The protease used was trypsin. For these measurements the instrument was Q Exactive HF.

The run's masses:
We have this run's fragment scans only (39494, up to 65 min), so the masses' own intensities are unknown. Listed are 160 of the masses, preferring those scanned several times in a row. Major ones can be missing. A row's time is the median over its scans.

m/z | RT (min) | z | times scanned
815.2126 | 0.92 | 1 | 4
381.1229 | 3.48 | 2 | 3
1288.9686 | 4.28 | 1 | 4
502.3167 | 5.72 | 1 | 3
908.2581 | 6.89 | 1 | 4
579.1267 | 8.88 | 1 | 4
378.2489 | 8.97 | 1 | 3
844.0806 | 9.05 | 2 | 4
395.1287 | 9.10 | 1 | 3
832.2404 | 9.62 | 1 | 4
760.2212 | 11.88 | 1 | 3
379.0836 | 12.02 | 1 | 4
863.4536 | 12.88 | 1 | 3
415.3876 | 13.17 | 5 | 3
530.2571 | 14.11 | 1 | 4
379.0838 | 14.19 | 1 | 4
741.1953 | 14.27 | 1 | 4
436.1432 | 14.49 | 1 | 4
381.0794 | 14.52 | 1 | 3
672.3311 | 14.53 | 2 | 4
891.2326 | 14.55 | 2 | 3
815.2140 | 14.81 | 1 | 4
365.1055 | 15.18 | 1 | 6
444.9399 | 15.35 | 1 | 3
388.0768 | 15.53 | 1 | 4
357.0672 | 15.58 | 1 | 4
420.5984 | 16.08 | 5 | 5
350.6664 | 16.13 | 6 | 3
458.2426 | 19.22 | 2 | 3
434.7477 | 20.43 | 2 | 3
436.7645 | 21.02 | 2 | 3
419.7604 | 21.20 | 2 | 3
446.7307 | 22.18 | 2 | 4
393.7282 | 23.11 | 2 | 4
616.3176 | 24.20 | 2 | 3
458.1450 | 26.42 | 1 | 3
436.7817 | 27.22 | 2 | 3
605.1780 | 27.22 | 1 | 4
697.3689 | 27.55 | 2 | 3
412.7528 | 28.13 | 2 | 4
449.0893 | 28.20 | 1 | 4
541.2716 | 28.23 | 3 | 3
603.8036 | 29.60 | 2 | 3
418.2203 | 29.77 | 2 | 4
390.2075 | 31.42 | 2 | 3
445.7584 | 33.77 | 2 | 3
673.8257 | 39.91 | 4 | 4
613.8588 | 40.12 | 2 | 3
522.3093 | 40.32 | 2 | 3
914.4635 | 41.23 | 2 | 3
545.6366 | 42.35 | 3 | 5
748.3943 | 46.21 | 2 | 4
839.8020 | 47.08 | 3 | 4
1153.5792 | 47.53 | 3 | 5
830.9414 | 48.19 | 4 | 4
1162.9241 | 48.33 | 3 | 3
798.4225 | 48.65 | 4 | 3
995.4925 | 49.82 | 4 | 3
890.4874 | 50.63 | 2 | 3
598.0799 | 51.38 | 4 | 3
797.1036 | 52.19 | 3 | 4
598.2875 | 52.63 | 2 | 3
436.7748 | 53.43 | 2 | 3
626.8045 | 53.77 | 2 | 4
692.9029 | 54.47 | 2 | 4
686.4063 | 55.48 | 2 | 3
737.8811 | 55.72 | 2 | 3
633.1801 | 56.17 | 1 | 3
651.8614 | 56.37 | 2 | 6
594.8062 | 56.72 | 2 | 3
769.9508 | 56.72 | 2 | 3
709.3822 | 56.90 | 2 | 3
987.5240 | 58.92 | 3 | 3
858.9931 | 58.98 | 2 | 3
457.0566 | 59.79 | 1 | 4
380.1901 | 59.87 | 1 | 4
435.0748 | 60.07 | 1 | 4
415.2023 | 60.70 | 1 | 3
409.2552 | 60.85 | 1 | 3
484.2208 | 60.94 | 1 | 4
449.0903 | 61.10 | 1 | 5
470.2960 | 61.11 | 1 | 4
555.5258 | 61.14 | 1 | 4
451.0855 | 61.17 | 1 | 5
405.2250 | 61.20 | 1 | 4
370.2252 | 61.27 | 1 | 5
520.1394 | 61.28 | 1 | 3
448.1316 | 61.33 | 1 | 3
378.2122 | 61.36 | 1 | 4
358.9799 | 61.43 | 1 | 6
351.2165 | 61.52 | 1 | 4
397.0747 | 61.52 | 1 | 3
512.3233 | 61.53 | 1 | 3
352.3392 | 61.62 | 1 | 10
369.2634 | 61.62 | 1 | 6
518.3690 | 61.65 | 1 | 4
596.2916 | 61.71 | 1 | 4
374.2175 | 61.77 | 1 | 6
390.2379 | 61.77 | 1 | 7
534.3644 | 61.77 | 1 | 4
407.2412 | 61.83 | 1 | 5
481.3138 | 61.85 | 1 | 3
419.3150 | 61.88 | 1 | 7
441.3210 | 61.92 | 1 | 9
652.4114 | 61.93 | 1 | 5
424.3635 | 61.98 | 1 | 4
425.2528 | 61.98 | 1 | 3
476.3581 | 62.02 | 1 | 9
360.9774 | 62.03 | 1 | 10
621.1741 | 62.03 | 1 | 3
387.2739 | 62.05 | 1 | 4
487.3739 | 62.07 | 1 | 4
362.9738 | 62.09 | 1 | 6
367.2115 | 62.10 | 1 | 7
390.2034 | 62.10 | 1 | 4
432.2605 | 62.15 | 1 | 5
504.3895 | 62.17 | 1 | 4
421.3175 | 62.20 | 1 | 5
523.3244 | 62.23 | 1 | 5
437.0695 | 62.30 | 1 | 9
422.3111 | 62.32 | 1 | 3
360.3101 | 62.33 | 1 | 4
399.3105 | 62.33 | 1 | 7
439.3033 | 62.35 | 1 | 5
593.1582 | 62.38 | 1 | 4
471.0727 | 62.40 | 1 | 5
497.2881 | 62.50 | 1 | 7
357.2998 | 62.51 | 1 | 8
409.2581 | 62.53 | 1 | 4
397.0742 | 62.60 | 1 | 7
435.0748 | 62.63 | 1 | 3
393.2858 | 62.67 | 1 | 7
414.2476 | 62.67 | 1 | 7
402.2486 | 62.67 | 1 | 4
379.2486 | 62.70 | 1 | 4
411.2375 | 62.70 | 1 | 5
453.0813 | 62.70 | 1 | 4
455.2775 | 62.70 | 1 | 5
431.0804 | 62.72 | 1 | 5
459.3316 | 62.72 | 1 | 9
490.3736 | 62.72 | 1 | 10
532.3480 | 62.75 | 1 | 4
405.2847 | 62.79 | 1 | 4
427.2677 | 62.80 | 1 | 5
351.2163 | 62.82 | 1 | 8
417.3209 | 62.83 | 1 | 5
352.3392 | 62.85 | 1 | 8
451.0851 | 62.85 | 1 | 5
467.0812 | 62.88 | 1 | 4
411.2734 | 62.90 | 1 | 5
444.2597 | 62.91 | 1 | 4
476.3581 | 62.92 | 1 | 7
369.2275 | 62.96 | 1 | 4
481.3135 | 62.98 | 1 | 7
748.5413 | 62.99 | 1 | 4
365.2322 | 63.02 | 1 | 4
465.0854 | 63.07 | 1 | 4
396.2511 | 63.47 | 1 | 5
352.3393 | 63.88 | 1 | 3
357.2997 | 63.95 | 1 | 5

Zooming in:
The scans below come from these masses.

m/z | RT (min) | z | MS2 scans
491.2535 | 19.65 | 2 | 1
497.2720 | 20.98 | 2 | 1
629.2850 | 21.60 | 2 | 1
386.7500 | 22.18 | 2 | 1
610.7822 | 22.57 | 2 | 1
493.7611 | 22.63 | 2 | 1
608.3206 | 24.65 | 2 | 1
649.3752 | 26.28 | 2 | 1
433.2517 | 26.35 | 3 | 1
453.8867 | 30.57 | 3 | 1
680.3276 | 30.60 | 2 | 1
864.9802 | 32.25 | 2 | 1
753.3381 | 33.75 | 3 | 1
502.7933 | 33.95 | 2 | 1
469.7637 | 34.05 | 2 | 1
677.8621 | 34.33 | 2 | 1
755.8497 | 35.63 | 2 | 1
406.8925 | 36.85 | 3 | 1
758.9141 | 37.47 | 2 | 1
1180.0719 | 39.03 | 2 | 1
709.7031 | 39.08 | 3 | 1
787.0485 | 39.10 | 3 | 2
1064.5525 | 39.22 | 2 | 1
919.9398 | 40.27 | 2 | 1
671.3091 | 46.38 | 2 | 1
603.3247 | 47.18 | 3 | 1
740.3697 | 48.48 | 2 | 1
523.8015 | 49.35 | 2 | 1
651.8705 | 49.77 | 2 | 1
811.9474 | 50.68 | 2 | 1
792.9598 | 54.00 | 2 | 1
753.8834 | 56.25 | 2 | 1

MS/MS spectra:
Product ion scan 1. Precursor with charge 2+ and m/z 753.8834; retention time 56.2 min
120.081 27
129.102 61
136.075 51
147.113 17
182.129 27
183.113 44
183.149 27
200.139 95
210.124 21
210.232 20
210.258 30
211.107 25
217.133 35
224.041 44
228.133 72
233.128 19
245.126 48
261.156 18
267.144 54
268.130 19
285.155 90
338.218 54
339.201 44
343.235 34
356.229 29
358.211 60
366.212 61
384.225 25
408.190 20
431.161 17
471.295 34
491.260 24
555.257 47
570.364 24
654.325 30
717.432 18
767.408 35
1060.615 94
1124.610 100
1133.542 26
Candidate peptides:
* YPIFNWDDLPVK	0.90
Fragment ions: 120.081 [immonium F], 129.102 [y1-H2O], 136.075 [immonium Y], 147.113 [y1], 233.128 [a2], 343.235 [y3], 1133.542 [y9]
Probable co-eluting peptide: QVGVPFIIVFM(ox)NK (2+, m/z 754.42): 228.133 [b2], 261.156 [y2], 285.155 [b3], 384.225 [b4], 408.190 [y3], 555.257 [y4], 654.325 [y5], 767.408 [y6], 1124.610 [y9]

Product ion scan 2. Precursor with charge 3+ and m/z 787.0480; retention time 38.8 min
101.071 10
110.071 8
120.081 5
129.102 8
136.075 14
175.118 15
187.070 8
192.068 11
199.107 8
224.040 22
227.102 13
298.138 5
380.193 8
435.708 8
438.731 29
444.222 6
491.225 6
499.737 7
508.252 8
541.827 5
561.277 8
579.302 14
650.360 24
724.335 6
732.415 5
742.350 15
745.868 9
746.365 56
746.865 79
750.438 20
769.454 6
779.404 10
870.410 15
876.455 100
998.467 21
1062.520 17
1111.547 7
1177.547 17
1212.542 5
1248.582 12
Candidate peptides:
* EIHQAYQQLADGEPEASFAVR	0.99
Fragment ions: 101.071 [immonium Q], 110.071 [immonium H], 120.081 [immonium F], 136.075 [immonium Y], 175.118 [y1], 187.070 [internal AD], 199.107 [internal EP-CO], 227.102 [internal EP], 298.138 [internal PEA], 380.193 [b3], 435.708 [b7 2+], 438.731 [y8 2+], 491.225 [b4-NH3], 499.737 [b8 2+], 508.252 [b4], 561.277 [b5-H2O], 650.360 [y6], 724.335 [b6-H2O], 742.350 [b6], 779.404 [y7], 870.410 [b7], 876.455 [y8], 998.467 [b8], 1062.520 [y10], 1111.547 [b9], 1177.547 [y11], 1248.582 [y12]

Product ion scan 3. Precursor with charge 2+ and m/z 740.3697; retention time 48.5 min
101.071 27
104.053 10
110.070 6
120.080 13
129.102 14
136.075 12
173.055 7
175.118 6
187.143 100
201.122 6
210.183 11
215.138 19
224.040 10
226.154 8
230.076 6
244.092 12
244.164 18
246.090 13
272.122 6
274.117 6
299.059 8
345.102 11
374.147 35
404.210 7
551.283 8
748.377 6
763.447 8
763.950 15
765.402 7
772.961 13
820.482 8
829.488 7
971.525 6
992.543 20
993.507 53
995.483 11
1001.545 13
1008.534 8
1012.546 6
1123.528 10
Candidate peptides:
* MNQIPMTLFGAEK	0.99
Fragment ions: 101.071 [immonium Q], 104.053 [immonium M], 120.080 [immonium F], 129.102 [y1-H2O], 246.090 [b2], 374.147 [b3], 404.210 [y4], 551.283 [y5], 748.377 [y7-NH3], 765.402 [y7], 993.507 [y9]

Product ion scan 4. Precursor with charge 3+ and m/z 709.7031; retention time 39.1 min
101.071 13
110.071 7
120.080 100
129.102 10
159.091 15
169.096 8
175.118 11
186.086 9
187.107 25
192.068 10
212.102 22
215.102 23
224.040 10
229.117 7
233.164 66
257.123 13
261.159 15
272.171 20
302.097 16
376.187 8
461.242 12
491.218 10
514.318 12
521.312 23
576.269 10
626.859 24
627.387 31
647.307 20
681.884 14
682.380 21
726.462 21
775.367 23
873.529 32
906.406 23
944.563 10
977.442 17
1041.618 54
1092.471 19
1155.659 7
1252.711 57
Candidate peptides:
* FLDDAGQQPNPAFVLNKPR	0.99
Fragment ions: 101.071 [immonium Q], 120.080 [immonium F], 169.096 [internal PA], 175.118 [y1], 186.086 [internal GQ], 212.102 [internal PN], 229.117 [internal LD], 233.164 [a2], 257.123 [internal QQ], 261.159 [b2], 272.171 [y2], 302.097 [internal DDA], 376.187 [b3], 491.218 [b4], 521.312 [y9 2+], 626.859 [y11 2+], 627.387 [y5], 682.380 [y12-NH3 2+], 726.462 [y6], 873.529 [y7], 944.563 [y8], 1041.618 [y9], 1155.659 [y10], 1252.711 [y11]
Probable co-eluting peptide: DVLDAMQADANTR (2+, m/z 710.33): 215.102 [b2], 461.242 [y4], 576.269 [y5], 647.307 [y6], 775.367 [y7], 906.406 [y8], 977.442 [y9], 1092.471 [y10]

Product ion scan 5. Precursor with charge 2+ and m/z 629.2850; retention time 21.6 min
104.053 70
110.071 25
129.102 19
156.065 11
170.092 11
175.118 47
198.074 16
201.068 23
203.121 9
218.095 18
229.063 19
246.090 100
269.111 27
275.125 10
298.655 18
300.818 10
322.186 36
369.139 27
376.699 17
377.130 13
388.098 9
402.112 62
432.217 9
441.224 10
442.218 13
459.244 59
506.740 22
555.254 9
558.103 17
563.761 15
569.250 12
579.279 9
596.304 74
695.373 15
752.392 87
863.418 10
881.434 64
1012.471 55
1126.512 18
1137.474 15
Candidate peptides:
* MNMEGVHHFR	0.99
Fragment ions: 104.053 [immonium M], 110.071 [immonium H], 175.118 [y1], 218.095 [a2], 229.063 [b2-NH3], 246.090 [b2], 275.125 [internal HH], 322.186 [y2], 376.699 [y6 2+], 377.130 [b3], 432.217 [y7-H2O 2+], 441.224 [y7 2+], 442.218 [y3-NH3], 459.244 [y3], 506.740 [y8 2+], 555.254 [y9-NH3 2+], 563.761 [y9 2+], 579.279 [y4-NH3], 596.304 [y4], 695.373 [y5], 752.392 [y6], 863.418 [y7-H2O], 881.434 [y7], 1012.471 [y8], 1126.512 [y9]

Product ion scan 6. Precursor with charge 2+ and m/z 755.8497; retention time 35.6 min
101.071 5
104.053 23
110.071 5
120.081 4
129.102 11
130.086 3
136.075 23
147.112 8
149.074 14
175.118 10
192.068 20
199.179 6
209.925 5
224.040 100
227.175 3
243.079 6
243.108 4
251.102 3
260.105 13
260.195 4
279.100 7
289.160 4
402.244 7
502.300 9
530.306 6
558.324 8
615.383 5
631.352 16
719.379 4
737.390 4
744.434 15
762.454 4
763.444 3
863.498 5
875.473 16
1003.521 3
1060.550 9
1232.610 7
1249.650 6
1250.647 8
Candidate peptides:
* YDGDGQMLTQLNR	0.99
Fragment ions: 101.071 [immonium Q], 104.053 [immonium M], 136.075 [immonium Y], 175.118 [y1], 251.102 [a2], 279.100 [b2], 289.160 [y2], 402.244 [y3], 530.306 [y4], 631.352 [y5], 744.434 [y6], 875.473 [y7], 1003.521 [y8], 1060.550 [y9], 1232.610 [y11]
Probable co-eluting peptide: MQSGNQTFINQLK (2+, m/z 754.88): 147.112 [y1], 260.105 [b2], 260.195 [y2], 502.300 [y4], 615.383 [y5], 863.498 [y7], 1249.650 [y11]

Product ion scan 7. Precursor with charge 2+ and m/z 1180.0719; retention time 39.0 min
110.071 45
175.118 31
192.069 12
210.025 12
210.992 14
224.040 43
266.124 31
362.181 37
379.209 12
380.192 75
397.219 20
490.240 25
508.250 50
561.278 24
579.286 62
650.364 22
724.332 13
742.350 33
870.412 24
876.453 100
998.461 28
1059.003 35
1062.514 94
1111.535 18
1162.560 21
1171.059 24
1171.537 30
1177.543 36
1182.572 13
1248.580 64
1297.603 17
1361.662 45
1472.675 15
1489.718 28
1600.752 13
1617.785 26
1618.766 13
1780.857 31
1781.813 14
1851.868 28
Same neutral mass as scan 2, at another charge and at about the same time. The peaks in common include scan 2's b8, b9, y1, y6, y8, y10, y11 and y12.
Candidate peptides:
* EIHQAYQQLADGEPEASFAVR	0.99
Fragment ions: 110.071 [immonium H], 175.118 [y1], 266.124 [internal HQ], 362.181 [b3-H2O], 379.209 [internal IHQ], 380.192 [b3], 490.240 [b4-H2O], 508.250 [b4], 561.278 [b5-H2O], 579.286 [b5], 650.364 [y6], 724.332 [b6-H2O], 742.350 [b6], 870.412 [b7], 876.453 [y8], 998.461 [b8], 1059.003 [y19 2+], 1062.514 [y10], 1111.535 [b9], 1171.059 [parent-H2O 2+], 1171.537 [parent-NH3 2+], 1177.543 [y11], 1182.572 [b10], 1248.580 [y12], 1297.603 [b11], 1361.662 [y13], 1472.675 [y14-NH3], 1489.718 [y14], 1600.752 [y15-NH3], 1617.785 [y15], 1780.857 [y16], 1851.868 [y17]

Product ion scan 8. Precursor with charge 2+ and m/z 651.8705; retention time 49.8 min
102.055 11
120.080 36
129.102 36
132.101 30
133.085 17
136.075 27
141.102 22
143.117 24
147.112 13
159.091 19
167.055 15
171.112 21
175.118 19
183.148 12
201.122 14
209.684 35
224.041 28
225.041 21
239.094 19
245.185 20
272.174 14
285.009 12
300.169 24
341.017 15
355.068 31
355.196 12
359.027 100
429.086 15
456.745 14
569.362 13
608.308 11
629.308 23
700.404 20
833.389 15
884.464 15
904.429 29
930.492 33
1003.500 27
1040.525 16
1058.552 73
Candidate peptides:
* KVVELMTEAGLL	0.90
Fragment ions: 102.055 [immonium E], 132.101 [y1], 245.185 [y2], 456.745 [b8-H2O 2+], 569.362 [b5], 700.404 [b6], 930.492 [b8], 1058.552 [b10]

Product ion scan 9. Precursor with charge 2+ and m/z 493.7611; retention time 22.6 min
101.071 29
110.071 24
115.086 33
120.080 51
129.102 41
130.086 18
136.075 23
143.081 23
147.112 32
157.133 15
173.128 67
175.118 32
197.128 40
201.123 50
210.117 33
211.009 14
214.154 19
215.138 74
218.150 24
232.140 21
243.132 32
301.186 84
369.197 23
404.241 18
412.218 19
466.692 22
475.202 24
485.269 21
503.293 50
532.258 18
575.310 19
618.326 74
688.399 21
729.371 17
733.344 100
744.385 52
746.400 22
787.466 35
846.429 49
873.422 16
Candidate peptides:
* LESLDQPGK	0.99
Fragment ions: 101.071 [immonium Q], 129.102 [y1-H2O], 130.086 [y1-NH3], 147.112 [y1], 215.138 [a2], 243.132 [b2], 301.186 [y3], 412.218 [y4-NH3], 744.385 [y7], 873.422 [y8]

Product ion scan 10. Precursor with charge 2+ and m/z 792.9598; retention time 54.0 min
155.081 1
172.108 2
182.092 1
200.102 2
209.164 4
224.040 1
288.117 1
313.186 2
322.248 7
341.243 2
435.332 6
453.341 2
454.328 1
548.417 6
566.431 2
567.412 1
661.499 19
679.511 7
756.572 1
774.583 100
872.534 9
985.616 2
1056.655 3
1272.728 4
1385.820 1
Candidate peptides:
* QAISEALPQFIVLR	0.90
Fragment ions: 172.108 [a2], 182.092 [b2-H2O], 200.102 [b2], 313.186 [b3], 872.534 [y7], 985.616 [y8], 1056.655 [y9], 1272.728 [y11], 1385.820 [y12]

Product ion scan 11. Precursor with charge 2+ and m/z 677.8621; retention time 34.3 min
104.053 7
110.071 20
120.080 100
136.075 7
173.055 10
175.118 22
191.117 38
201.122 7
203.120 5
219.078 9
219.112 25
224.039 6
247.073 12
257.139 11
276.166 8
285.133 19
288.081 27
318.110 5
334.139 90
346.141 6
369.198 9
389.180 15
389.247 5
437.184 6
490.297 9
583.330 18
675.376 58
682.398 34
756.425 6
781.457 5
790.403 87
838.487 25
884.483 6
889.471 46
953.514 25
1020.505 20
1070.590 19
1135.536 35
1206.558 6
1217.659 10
Candidate peptides:
* HFSVQGPLNISR	0.90
Fragment ions: 110.071 [immonium H], 120.080 [immonium F], 175.118 [y1], 257.139 [a2], 285.133 [b2], 756.425 [y7], 884.483 [y8], 1070.590 [y10], 1217.659 [y11]
Probable co-eluting peptide: FADMVDGQTITR (2+, m/z 677.33): 219.112 [b2], 276.166 [y2], 334.139 [b3], 389.247 [y3], 490.297 [y4], 675.376 [y6], 790.403 [y7], 889.471 [y8], 1020.505 [y9], 1135.536 [y10]

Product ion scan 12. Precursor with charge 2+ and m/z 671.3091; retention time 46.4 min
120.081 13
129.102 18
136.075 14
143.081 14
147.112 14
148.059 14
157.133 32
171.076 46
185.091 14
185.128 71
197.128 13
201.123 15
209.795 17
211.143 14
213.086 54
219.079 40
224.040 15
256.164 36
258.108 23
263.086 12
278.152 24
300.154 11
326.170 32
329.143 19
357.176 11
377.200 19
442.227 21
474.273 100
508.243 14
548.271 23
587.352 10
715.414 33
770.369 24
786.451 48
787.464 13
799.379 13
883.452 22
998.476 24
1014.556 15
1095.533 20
Candidate peptides:
* DMPDLVYMTEK	0.95
Fragment ions: 129.102 [y1-H2O], 136.075 [immonium Y], 147.112 [y1], 219.079 [a2], 326.170 [internal PDL], 377.200 [y3], 442.227 [y7 2+], 508.243 [y4], 548.271 [y9 2+], 770.369 [y6], 883.452 [y7], 998.476 [y8], 1095.533 [y9]

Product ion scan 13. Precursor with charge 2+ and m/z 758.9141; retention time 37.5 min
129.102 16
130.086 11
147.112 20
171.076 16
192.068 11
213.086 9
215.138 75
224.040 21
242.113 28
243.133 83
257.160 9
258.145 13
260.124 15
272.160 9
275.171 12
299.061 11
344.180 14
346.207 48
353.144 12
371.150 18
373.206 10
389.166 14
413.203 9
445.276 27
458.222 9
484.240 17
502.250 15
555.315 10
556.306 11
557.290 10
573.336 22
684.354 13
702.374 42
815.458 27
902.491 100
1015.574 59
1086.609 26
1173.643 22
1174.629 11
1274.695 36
Candidate peptides:
* IETSALSLEQVAQK	0.99
Fragment ions: 129.102 [y1-H2O], 130.086 [y1-NH3], 147.112 [y1], 215.138 [a2], 242.113 [internal TSA-H2O], 243.133 [b2], 257.160 [y2-H2O], 258.145 [y2-NH3], 260.124 [internal TSA], 272.160 [internal SAL], 275.171 [y2], 344.180 [b3], 346.207 [y3], 373.206 [internal TSAL], 389.166 [internal ETSA], 413.203 [b4-H2O], 445.276 [y4], 458.222 [internal SLEQ], 484.240 [b5-H2O], 502.250 [b5], 556.306 [y5-NH3], 573.336 [y5], 684.354 [b7-H2O], 902.491 [y8], 1015.574 [y9], 1086.609 [y10], 1173.643 [y11], 1274.695 [y12]

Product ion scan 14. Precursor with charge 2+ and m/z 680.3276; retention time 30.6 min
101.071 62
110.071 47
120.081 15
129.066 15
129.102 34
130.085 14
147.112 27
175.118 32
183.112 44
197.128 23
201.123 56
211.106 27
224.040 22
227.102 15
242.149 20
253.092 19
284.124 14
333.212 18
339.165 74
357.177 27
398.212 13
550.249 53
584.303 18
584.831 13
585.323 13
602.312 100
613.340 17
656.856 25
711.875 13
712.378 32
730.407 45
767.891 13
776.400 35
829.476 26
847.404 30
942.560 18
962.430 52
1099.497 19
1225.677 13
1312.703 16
Candidate peptides:
* LFHDANQMLDR	0.90
Fragment ions: 101.071 [immonium Q], 110.071 [immonium H], 120.081 [immonium F], 175.118 [y1], 398.212 [b3], 550.249 [y9 2+], 847.404 [y7], 962.430 [y8], 1099.497 [y9]

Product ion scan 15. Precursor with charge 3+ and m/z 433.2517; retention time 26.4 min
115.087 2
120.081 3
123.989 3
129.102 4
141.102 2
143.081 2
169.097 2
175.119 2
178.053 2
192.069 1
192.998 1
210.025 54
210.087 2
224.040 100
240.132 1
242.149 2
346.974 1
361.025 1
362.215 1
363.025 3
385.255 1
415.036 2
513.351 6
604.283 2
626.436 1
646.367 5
Candidate peptides:
* AAAPAAAKPGFLGR	0.60
Fragment ions: 115.087 [a2], 120.081 [immonium F], 143.081 [b2], 175.119 [y1], 362.215 [y11 3+], 646.367 [y6]

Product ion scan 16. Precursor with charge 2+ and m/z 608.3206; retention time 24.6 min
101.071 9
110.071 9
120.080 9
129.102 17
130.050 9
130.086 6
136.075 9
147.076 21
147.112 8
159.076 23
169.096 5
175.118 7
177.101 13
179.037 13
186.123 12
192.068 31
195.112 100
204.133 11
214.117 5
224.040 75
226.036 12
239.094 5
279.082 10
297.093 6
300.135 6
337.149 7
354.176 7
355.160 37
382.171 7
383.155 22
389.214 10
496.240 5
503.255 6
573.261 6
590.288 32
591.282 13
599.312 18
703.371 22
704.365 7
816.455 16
Candidate peptides:
* NVVQLTDNQGK	0.90
Fragment ions: 101.071 [immonium Q], 129.102 [y1-H2O], 130.086 [y1-NH3], 147.112 [y1], 186.123 [a2], 204.133 [y2], 214.117 [b2], 599.312 [parent-H2O 2+]

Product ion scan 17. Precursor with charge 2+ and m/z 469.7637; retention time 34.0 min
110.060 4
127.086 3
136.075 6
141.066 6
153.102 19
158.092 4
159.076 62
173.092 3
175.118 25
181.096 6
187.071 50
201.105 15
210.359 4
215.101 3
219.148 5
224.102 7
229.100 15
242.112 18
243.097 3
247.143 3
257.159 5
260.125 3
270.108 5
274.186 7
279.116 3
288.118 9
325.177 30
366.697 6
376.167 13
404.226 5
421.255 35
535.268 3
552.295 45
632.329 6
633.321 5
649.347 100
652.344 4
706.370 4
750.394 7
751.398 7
Candidate peptides: no confident match
Some peaks fit a peptide that may have been co-isolated: DATPMFVR (2+, m/z 468.73): 175.118 [y1], 187.071 [b2], 274.186 [y2], 288.118 [b3], 421.255 [y3], 552.295 [y4], 649.347 [y5], 750.394 [y6]

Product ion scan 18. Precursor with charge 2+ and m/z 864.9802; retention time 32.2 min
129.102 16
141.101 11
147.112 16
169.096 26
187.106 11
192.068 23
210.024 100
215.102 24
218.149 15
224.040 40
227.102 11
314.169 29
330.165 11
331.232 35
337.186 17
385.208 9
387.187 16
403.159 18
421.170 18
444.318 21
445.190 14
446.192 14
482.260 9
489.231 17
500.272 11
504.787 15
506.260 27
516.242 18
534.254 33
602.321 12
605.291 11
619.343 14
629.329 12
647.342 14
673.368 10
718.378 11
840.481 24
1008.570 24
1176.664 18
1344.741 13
Candidate peptides:
* DVVAPAPAPAPAPVVETK	0.90
Fragment ions: 129.102 [y1-H2O], 147.112 [y1], 187.106 [a2], 215.102 [b2], 314.169 [b3], 330.165 [internal VET], 337.186 [internal APAP], 385.208 [b4], 482.260 [b5], 504.787 [y10 2+], 840.481 [y8], 1008.570 [y10], 1176.664 [y12], 1344.741 [y14]

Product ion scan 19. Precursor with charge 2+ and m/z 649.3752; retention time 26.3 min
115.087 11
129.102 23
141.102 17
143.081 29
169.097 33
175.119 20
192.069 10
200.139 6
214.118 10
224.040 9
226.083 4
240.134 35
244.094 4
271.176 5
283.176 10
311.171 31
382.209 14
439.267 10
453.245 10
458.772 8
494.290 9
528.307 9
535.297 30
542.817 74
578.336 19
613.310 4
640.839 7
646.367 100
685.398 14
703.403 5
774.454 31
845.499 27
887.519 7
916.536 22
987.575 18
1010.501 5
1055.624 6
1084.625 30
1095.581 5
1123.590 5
Candidate peptides:
* AAAPAAAKPGFLGR	0.99
Fragment ions: 115.087 [a2], 141.102 [internal AP-CO], 143.081 [b2], 169.097 [internal AP], 175.119 [y1], 200.139 [internal AK], 214.118 [b3], 240.134 [internal AAP], 271.176 [internal AAK], 283.176 [a4], 311.171 [b4], 382.209 [b5], 439.267 [internal PAAAK], 453.245 [b6], 458.772 [y9 2+], 494.290 [y10 2+], 542.817 [y11 2+], 578.336 [y12 2+], 646.367 [y6], 774.454 [y7], 845.499 [y8], 916.536 [y9], 987.575 [y10], 1084.625 [y11]

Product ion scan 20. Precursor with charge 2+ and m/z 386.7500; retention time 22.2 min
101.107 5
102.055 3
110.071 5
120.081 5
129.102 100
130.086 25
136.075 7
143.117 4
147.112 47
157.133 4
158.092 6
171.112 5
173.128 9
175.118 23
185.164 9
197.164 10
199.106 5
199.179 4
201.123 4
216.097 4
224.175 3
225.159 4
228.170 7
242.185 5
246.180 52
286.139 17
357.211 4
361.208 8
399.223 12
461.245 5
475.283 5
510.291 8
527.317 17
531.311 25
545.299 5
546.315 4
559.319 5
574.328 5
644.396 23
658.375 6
Candidate peptides:
* KLGIDVK	0.99
Fragment ions: 101.107 [a1], 129.102 [y1-H2O], 130.086 [y1-NH3], 143.117 [internal LG-CO], 147.112 [y1], 171.112 [internal LG], 224.175 [b2-H2O], 225.159 [b2-NH3], 228.170 [y2-H2O], 242.185 [b2], 246.180 [y2], 286.139 [internal GID], 361.208 [y3], 399.223 [internal LGID], 510.291 [b5-NH3], 527.317 [b5], 531.311 [y5], 644.396 [y6]

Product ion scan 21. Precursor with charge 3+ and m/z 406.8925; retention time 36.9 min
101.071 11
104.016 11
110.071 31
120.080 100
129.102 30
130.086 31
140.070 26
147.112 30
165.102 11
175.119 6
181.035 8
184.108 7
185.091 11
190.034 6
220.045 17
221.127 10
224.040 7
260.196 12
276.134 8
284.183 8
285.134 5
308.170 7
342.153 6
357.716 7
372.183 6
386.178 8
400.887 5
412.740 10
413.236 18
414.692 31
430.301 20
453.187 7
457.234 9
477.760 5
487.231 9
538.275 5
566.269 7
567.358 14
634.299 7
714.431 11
Candidate peptides:
* QTFQFHGILK	0.98
Fragment ions: 101.071 [a1], 110.071 [immonium H], 120.080 [immonium F], 129.102 [y1-H2O], 130.086 [y1-NH3], 147.112 [y1], 260.196 [y2], 276.134 [internal FQ], 284.183 [y5 2+], 285.134 [internal FH], 308.170 [internal HGI], 342.153 [internal FHG], 357.716 [y6 2+], 386.178 [b6-H2O 2+], 400.887 [parent-H2O 3+], 413.236 [y7-NH3 2+], 414.692 [b7-H2O 2+], 430.301 [y4], 487.231 [b4-H2O], 567.358 [y5], 634.299 [b5-H2O], 714.431 [y6]

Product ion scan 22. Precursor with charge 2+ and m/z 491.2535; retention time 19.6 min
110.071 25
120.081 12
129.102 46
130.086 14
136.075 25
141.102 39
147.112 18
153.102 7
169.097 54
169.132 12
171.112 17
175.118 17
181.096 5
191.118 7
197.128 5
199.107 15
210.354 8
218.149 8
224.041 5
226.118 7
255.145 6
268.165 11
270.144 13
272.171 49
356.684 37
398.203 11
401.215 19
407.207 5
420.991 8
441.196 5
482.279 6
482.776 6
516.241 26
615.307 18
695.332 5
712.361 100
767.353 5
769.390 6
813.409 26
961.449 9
Candidate peptides:
* APTPVDEPR	0.99
Fragment ions: 141.102 [a2], 169.097 [b2], 169.132 [internal PV-CO], 171.112 [internal PT-CO], 175.118 [y1], 181.096 [internal PT-H2O], 197.128 [internal PV], 199.107 [internal PT], 255.145 [y2-NH3], 270.144 [b3], 272.171 [y2], 356.684 [y6 2+], 398.203 [y7-H2O 2+], 401.215 [y3], 407.207 [y7 2+], 441.196 [internal PVDE], 516.241 [y4], 615.307 [y5], 695.332 [y6-NH3], 712.361 [y6], 813.409 [y7]

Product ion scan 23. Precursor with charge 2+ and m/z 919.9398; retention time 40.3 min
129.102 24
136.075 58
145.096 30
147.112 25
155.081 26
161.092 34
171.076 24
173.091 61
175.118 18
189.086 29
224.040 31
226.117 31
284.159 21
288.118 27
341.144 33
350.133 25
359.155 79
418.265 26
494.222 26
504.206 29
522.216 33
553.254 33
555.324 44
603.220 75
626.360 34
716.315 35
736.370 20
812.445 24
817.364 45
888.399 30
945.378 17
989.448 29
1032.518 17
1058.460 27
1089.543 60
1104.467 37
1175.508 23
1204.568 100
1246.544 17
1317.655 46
Candidate peptides:
* ATADYIDGGYWAHSAIK	0.99
Fragment ions: 129.102 [y1-H2O], 136.075 [immonium Y], 145.096 [a2], 147.112 [y1], 155.081 [b2-H2O], 173.091 [b2], 226.117 [b3-H2O], 288.118 [internal TAD], 341.144 [b4-H2O], 350.133 [internal ADY], 359.155 [b4], 418.265 [y4], 494.222 [a5], 504.206 [b5-H2O], 522.216 [b5], 555.324 [y5], 626.360 [y6], 812.445 [y7], 1032.518 [y9], 1089.543 [y10], 1204.568 [y11], 1317.655 [y12]

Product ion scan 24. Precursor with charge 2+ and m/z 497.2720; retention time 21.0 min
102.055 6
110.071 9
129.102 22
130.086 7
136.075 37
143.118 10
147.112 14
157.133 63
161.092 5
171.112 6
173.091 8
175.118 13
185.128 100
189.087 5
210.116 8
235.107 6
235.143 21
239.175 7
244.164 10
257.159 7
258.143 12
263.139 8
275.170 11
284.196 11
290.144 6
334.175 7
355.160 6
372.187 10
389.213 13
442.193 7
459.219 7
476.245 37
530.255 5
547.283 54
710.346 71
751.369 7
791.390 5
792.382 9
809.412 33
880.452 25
Candidate peptides:
* IAVYASNQK	0.99
Fragment ions: 129.102 [y1-H2O], 130.086 [y1-NH3], 136.075 [immonium Y], 143.118 [internal AV-CO], 147.112 [y1], 157.133 [a2], 171.112 [internal AV], 185.128 [b2], 235.107 [internal YA], 235.143 [internal VY-CO], 257.159 [y2-H2O], 258.143 [y2-NH3], 263.139 [internal VY], 275.170 [y2], 284.196 [b3], 334.175 [internal AVY], 372.187 [y3-NH3], 389.213 [y3], 459.219 [y4-NH3], 476.245 [y4], 530.255 [y5-NH3], 547.283 [y5], 710.346 [y6], 792.382 [y7-NH3], 809.412 [y7], 880.452 [y8]

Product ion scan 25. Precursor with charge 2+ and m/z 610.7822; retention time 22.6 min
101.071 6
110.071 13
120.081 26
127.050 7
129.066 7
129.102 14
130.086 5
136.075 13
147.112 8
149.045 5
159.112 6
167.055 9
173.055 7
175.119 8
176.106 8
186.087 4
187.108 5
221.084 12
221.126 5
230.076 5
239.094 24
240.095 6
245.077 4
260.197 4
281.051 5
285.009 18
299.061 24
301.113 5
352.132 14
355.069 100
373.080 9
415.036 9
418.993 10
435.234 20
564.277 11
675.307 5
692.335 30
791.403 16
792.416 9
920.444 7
Candidate peptides:
* AGGDEVQEPYR	0.99
Fragment ions: 101.071 [a2], 129.066 [b2], 136.075 [immonium Y], 175.119 [y1], 186.087 [b3], 230.076 [internal GGD], 301.113 [b4], 435.234 [y3], 564.277 [y4], 675.307 [y5-NH3], 692.335 [y5], 791.403 [y6], 920.444 [y7]

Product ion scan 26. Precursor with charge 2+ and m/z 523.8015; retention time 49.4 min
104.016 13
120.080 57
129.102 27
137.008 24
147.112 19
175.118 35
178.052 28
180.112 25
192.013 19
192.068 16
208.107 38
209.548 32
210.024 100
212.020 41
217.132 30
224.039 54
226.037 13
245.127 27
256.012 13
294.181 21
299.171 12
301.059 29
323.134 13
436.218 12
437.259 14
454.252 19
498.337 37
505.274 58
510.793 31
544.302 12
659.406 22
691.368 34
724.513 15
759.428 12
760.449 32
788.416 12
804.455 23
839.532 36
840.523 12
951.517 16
Candidate peptides:
* (ac)-MITGIQITK	0.90
Fragment ions: 129.102 [y1-H2O], 147.112 [y1], 659.406 [y6], 760.449 [y7]

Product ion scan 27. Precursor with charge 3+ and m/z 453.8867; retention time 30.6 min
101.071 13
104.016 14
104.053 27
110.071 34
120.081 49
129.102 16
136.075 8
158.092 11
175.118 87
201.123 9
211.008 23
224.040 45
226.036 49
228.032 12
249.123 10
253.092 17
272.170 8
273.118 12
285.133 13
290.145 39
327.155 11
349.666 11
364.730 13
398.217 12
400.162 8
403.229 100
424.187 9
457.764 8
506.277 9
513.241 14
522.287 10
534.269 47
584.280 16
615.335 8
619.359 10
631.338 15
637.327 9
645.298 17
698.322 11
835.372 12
Candidate peptides:
* LFHDANQMLDR	0.99
Fragment ions: 101.071 [immonium Q], 104.053 [immonium M], 110.071 [immonium H], 120.081 [immonium F], 158.092 [y1-NH3], 175.118 [y1], 253.092 [internal HD], 273.118 [y2-NH3], 285.133 [internal FH], 290.145 [y2], 349.666 [b6 2+], 398.217 [b3], 400.162 [internal FHD], 403.229 [y3], 513.241 [b4], 534.269 [y4], 584.280 [b5], 645.298 [y5-NH3], 698.322 [b6]

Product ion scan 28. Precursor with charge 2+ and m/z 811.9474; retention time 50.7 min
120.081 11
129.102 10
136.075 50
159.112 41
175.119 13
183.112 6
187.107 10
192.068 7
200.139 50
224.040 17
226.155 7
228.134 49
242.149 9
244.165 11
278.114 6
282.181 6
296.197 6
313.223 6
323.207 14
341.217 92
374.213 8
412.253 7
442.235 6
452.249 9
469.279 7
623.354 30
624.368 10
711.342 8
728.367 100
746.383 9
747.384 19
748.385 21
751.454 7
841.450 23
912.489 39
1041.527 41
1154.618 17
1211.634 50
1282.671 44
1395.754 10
Candidate peptides:
* NLLAGLEALPQEAQR	0.99
Fragment ions: 175.119 [y1], 200.139 [a2], 228.134 [b2], 242.149 [internal LAG], 282.181 [internal ALP], 313.223 [a3], 323.207 [b3-H2O], 341.217 [b3], 374.213 [y3], 412.253 [b4], 452.249 [b5-NH3], 469.279 [b5], 711.342 [y6-NH3], 728.367 [y6], 841.450 [y7], 912.489 [y8], 1041.527 [y9], 1154.618 [y10], 1211.634 [y11], 1282.671 [y12], 1395.754 [y13]

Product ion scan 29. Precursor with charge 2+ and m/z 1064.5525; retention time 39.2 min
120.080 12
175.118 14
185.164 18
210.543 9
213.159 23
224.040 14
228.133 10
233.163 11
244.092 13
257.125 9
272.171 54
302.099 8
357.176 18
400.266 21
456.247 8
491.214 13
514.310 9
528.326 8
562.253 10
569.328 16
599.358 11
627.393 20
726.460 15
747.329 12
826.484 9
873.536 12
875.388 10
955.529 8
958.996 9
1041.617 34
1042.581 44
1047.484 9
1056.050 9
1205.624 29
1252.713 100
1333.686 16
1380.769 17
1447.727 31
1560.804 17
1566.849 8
Candidate peptides:
* FLDDAGQQPNPAFVLNKPR as its M+1 isotope	0.99
Fragment ions: 120.080 [immonium F], 175.118 [y1], 185.164 [internal VL-CO], 213.159 [internal VL], 228.133 [internal LN], 233.163 [a2], 244.092 [internal DAG], 257.125 [internal QQ], 272.171 [y2], 302.099 [internal DDA], 400.266 [y3], 491.214 [b4], 514.310 [y4], 562.253 [b5], 627.393 [y5], 726.460 [y6], 747.329 [b7], 873.536 [y7], 875.388 [b8], 1041.617 [y9], 1252.713 [y11], 1380.769 [y12]

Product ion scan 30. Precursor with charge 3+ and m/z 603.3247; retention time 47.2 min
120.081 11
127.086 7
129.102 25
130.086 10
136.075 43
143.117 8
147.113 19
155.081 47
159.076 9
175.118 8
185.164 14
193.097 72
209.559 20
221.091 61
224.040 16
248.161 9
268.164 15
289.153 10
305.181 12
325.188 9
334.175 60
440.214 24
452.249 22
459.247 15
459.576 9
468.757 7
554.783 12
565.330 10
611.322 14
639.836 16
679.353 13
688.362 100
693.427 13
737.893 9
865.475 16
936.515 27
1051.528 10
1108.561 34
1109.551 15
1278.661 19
Candidate peptides:
* GYIVPGLGDAGDKIFGTK	0.99
Fragment ions: 120.081 [immonium F], 127.086 [internal PG-CO], 129.102 [y1-H2O], 130.086 [y1-NH3], 136.075 [immonium Y], 147.113 [y1], 155.081 [internal PG], 159.076 [internal GT], 193.097 [a2], 221.091 [b2], 248.161 [y2], 268.164 [internal PGL], 305.181 [y3], 325.188 [internal PGLG], 334.175 [b3], 440.214 [internal PGLGD], 452.249 [y4], 468.757 [y9 2+], 554.783 [y11 2+], 565.330 [y5], 611.322 [y12 2+], 639.836 [y13 2+], 679.353 [y14-H2O 2+], 688.362 [y14 2+], 693.427 [y6], 737.893 [y15 2+], 865.475 [y8], 936.515 [y9], 1108.561 [y11], 1278.661 [y13]

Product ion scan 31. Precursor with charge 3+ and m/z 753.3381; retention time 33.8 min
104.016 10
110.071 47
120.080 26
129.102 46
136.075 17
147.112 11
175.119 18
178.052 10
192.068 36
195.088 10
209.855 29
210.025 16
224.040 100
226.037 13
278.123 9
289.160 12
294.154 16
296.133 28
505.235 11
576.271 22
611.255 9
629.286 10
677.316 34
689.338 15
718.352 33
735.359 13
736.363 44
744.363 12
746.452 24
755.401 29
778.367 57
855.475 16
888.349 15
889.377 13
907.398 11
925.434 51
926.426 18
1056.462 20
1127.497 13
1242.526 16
Candidate peptides:
* TGHWENYKDAMFTTASENR	0.99
Fragment ions: 110.071 [immonium H], 120.080 [immonium F], 136.075 [immonium Y], 175.119 [y1], 195.088 [internal GH], 278.123 [b3-H2O], 289.160 [y2], 296.133 [b3], 505.235 [y4], 576.271 [y5], 611.255 [b5], 677.316 [y6], 778.367 [y7], 888.349 [b7], 925.434 [y8], 1056.462 [y9], 1127.497 [y10], 1242.526 [y11]

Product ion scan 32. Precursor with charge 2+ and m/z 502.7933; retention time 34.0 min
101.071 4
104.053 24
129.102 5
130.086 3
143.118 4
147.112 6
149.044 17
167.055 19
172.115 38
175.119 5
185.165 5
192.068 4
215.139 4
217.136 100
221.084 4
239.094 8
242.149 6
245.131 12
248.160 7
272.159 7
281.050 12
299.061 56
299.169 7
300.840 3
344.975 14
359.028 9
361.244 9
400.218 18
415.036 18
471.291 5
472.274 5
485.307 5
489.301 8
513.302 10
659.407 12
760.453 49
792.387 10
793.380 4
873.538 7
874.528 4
Against scan 26, the neutral mass is about 42.02 Da lighter. Recurring here: that scan's y1, y6 and y7.
Candidate peptides:
* MITGIQITK	0.99
Fragment ions: 101.071 [immonium Q], 104.053 [immonium M], 129.102 [y1-H2O], 130.086 [y1-NH3], 147.112 [y1], 215.139 [internal IT], 217.136 [a2], 242.149 [internal IQ], 245.131 [b2], 248.160 [y2], 272.159 [internal ITG], 299.169 [internal GIQ], 361.244 [y3], 400.218 [internal TGIQ], 471.291 [y4-H2O], 472.274 [y4-NH3], 489.301 [y4], 659.407 [y6], 760.453 [y7], 873.538 [y8]

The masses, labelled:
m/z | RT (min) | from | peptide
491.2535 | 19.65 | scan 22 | APTPVDEPR
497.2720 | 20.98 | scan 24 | IAVYASNQK
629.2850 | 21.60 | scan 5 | MNMEGVHHFR
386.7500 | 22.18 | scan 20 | KLGIDVK
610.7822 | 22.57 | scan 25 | AGGDEVQEPYR
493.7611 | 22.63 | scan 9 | LESLDQPGK
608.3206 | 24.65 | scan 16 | NVVQLTDNQGK
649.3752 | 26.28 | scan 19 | AAAPAAAKPGFLGR
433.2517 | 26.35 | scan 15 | AAAPAAAKPGFLGR (uncertain)
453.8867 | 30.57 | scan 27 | LFHDANQMLDR
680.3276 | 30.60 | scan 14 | LFHDANQMLDR
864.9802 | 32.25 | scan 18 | DVVAPAPAPAPAPVVETK
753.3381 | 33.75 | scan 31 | TGHWENYKDAMFTTASENR
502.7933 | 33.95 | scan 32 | MITGIQITK
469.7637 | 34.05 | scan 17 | unknown
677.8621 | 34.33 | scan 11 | HFSVQGPLNISR
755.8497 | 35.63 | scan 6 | YDGDGQMLTQLNR
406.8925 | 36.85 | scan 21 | QTFQFHGILK
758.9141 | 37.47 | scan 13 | IETSALSLEQVAQK
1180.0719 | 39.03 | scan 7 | EIHQAYQQLADGEPEASFAVR
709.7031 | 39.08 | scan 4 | FLDDAGQQPNPAFVLNKPR
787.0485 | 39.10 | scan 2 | EIHQAYQQLADGEPEASFAVR
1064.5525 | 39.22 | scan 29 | FLDDAGQQPNPAFVLNKPR as its M+1 isotope
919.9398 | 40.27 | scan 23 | ATADYIDGGYWAHSAIK
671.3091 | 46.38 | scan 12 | DMPDLVYMTEK
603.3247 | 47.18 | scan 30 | GYIVPGLGDAGDKIFGTK
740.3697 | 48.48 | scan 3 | MNQIPMTLFGAEK
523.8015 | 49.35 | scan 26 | (ac)-MITGIQITK
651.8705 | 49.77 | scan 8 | KVVELMTEAGLL
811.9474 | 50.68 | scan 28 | NLLAGLEALPQEAQR
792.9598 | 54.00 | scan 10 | QAISEALPQFIVLR
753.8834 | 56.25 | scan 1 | YPIFNWDDLPVK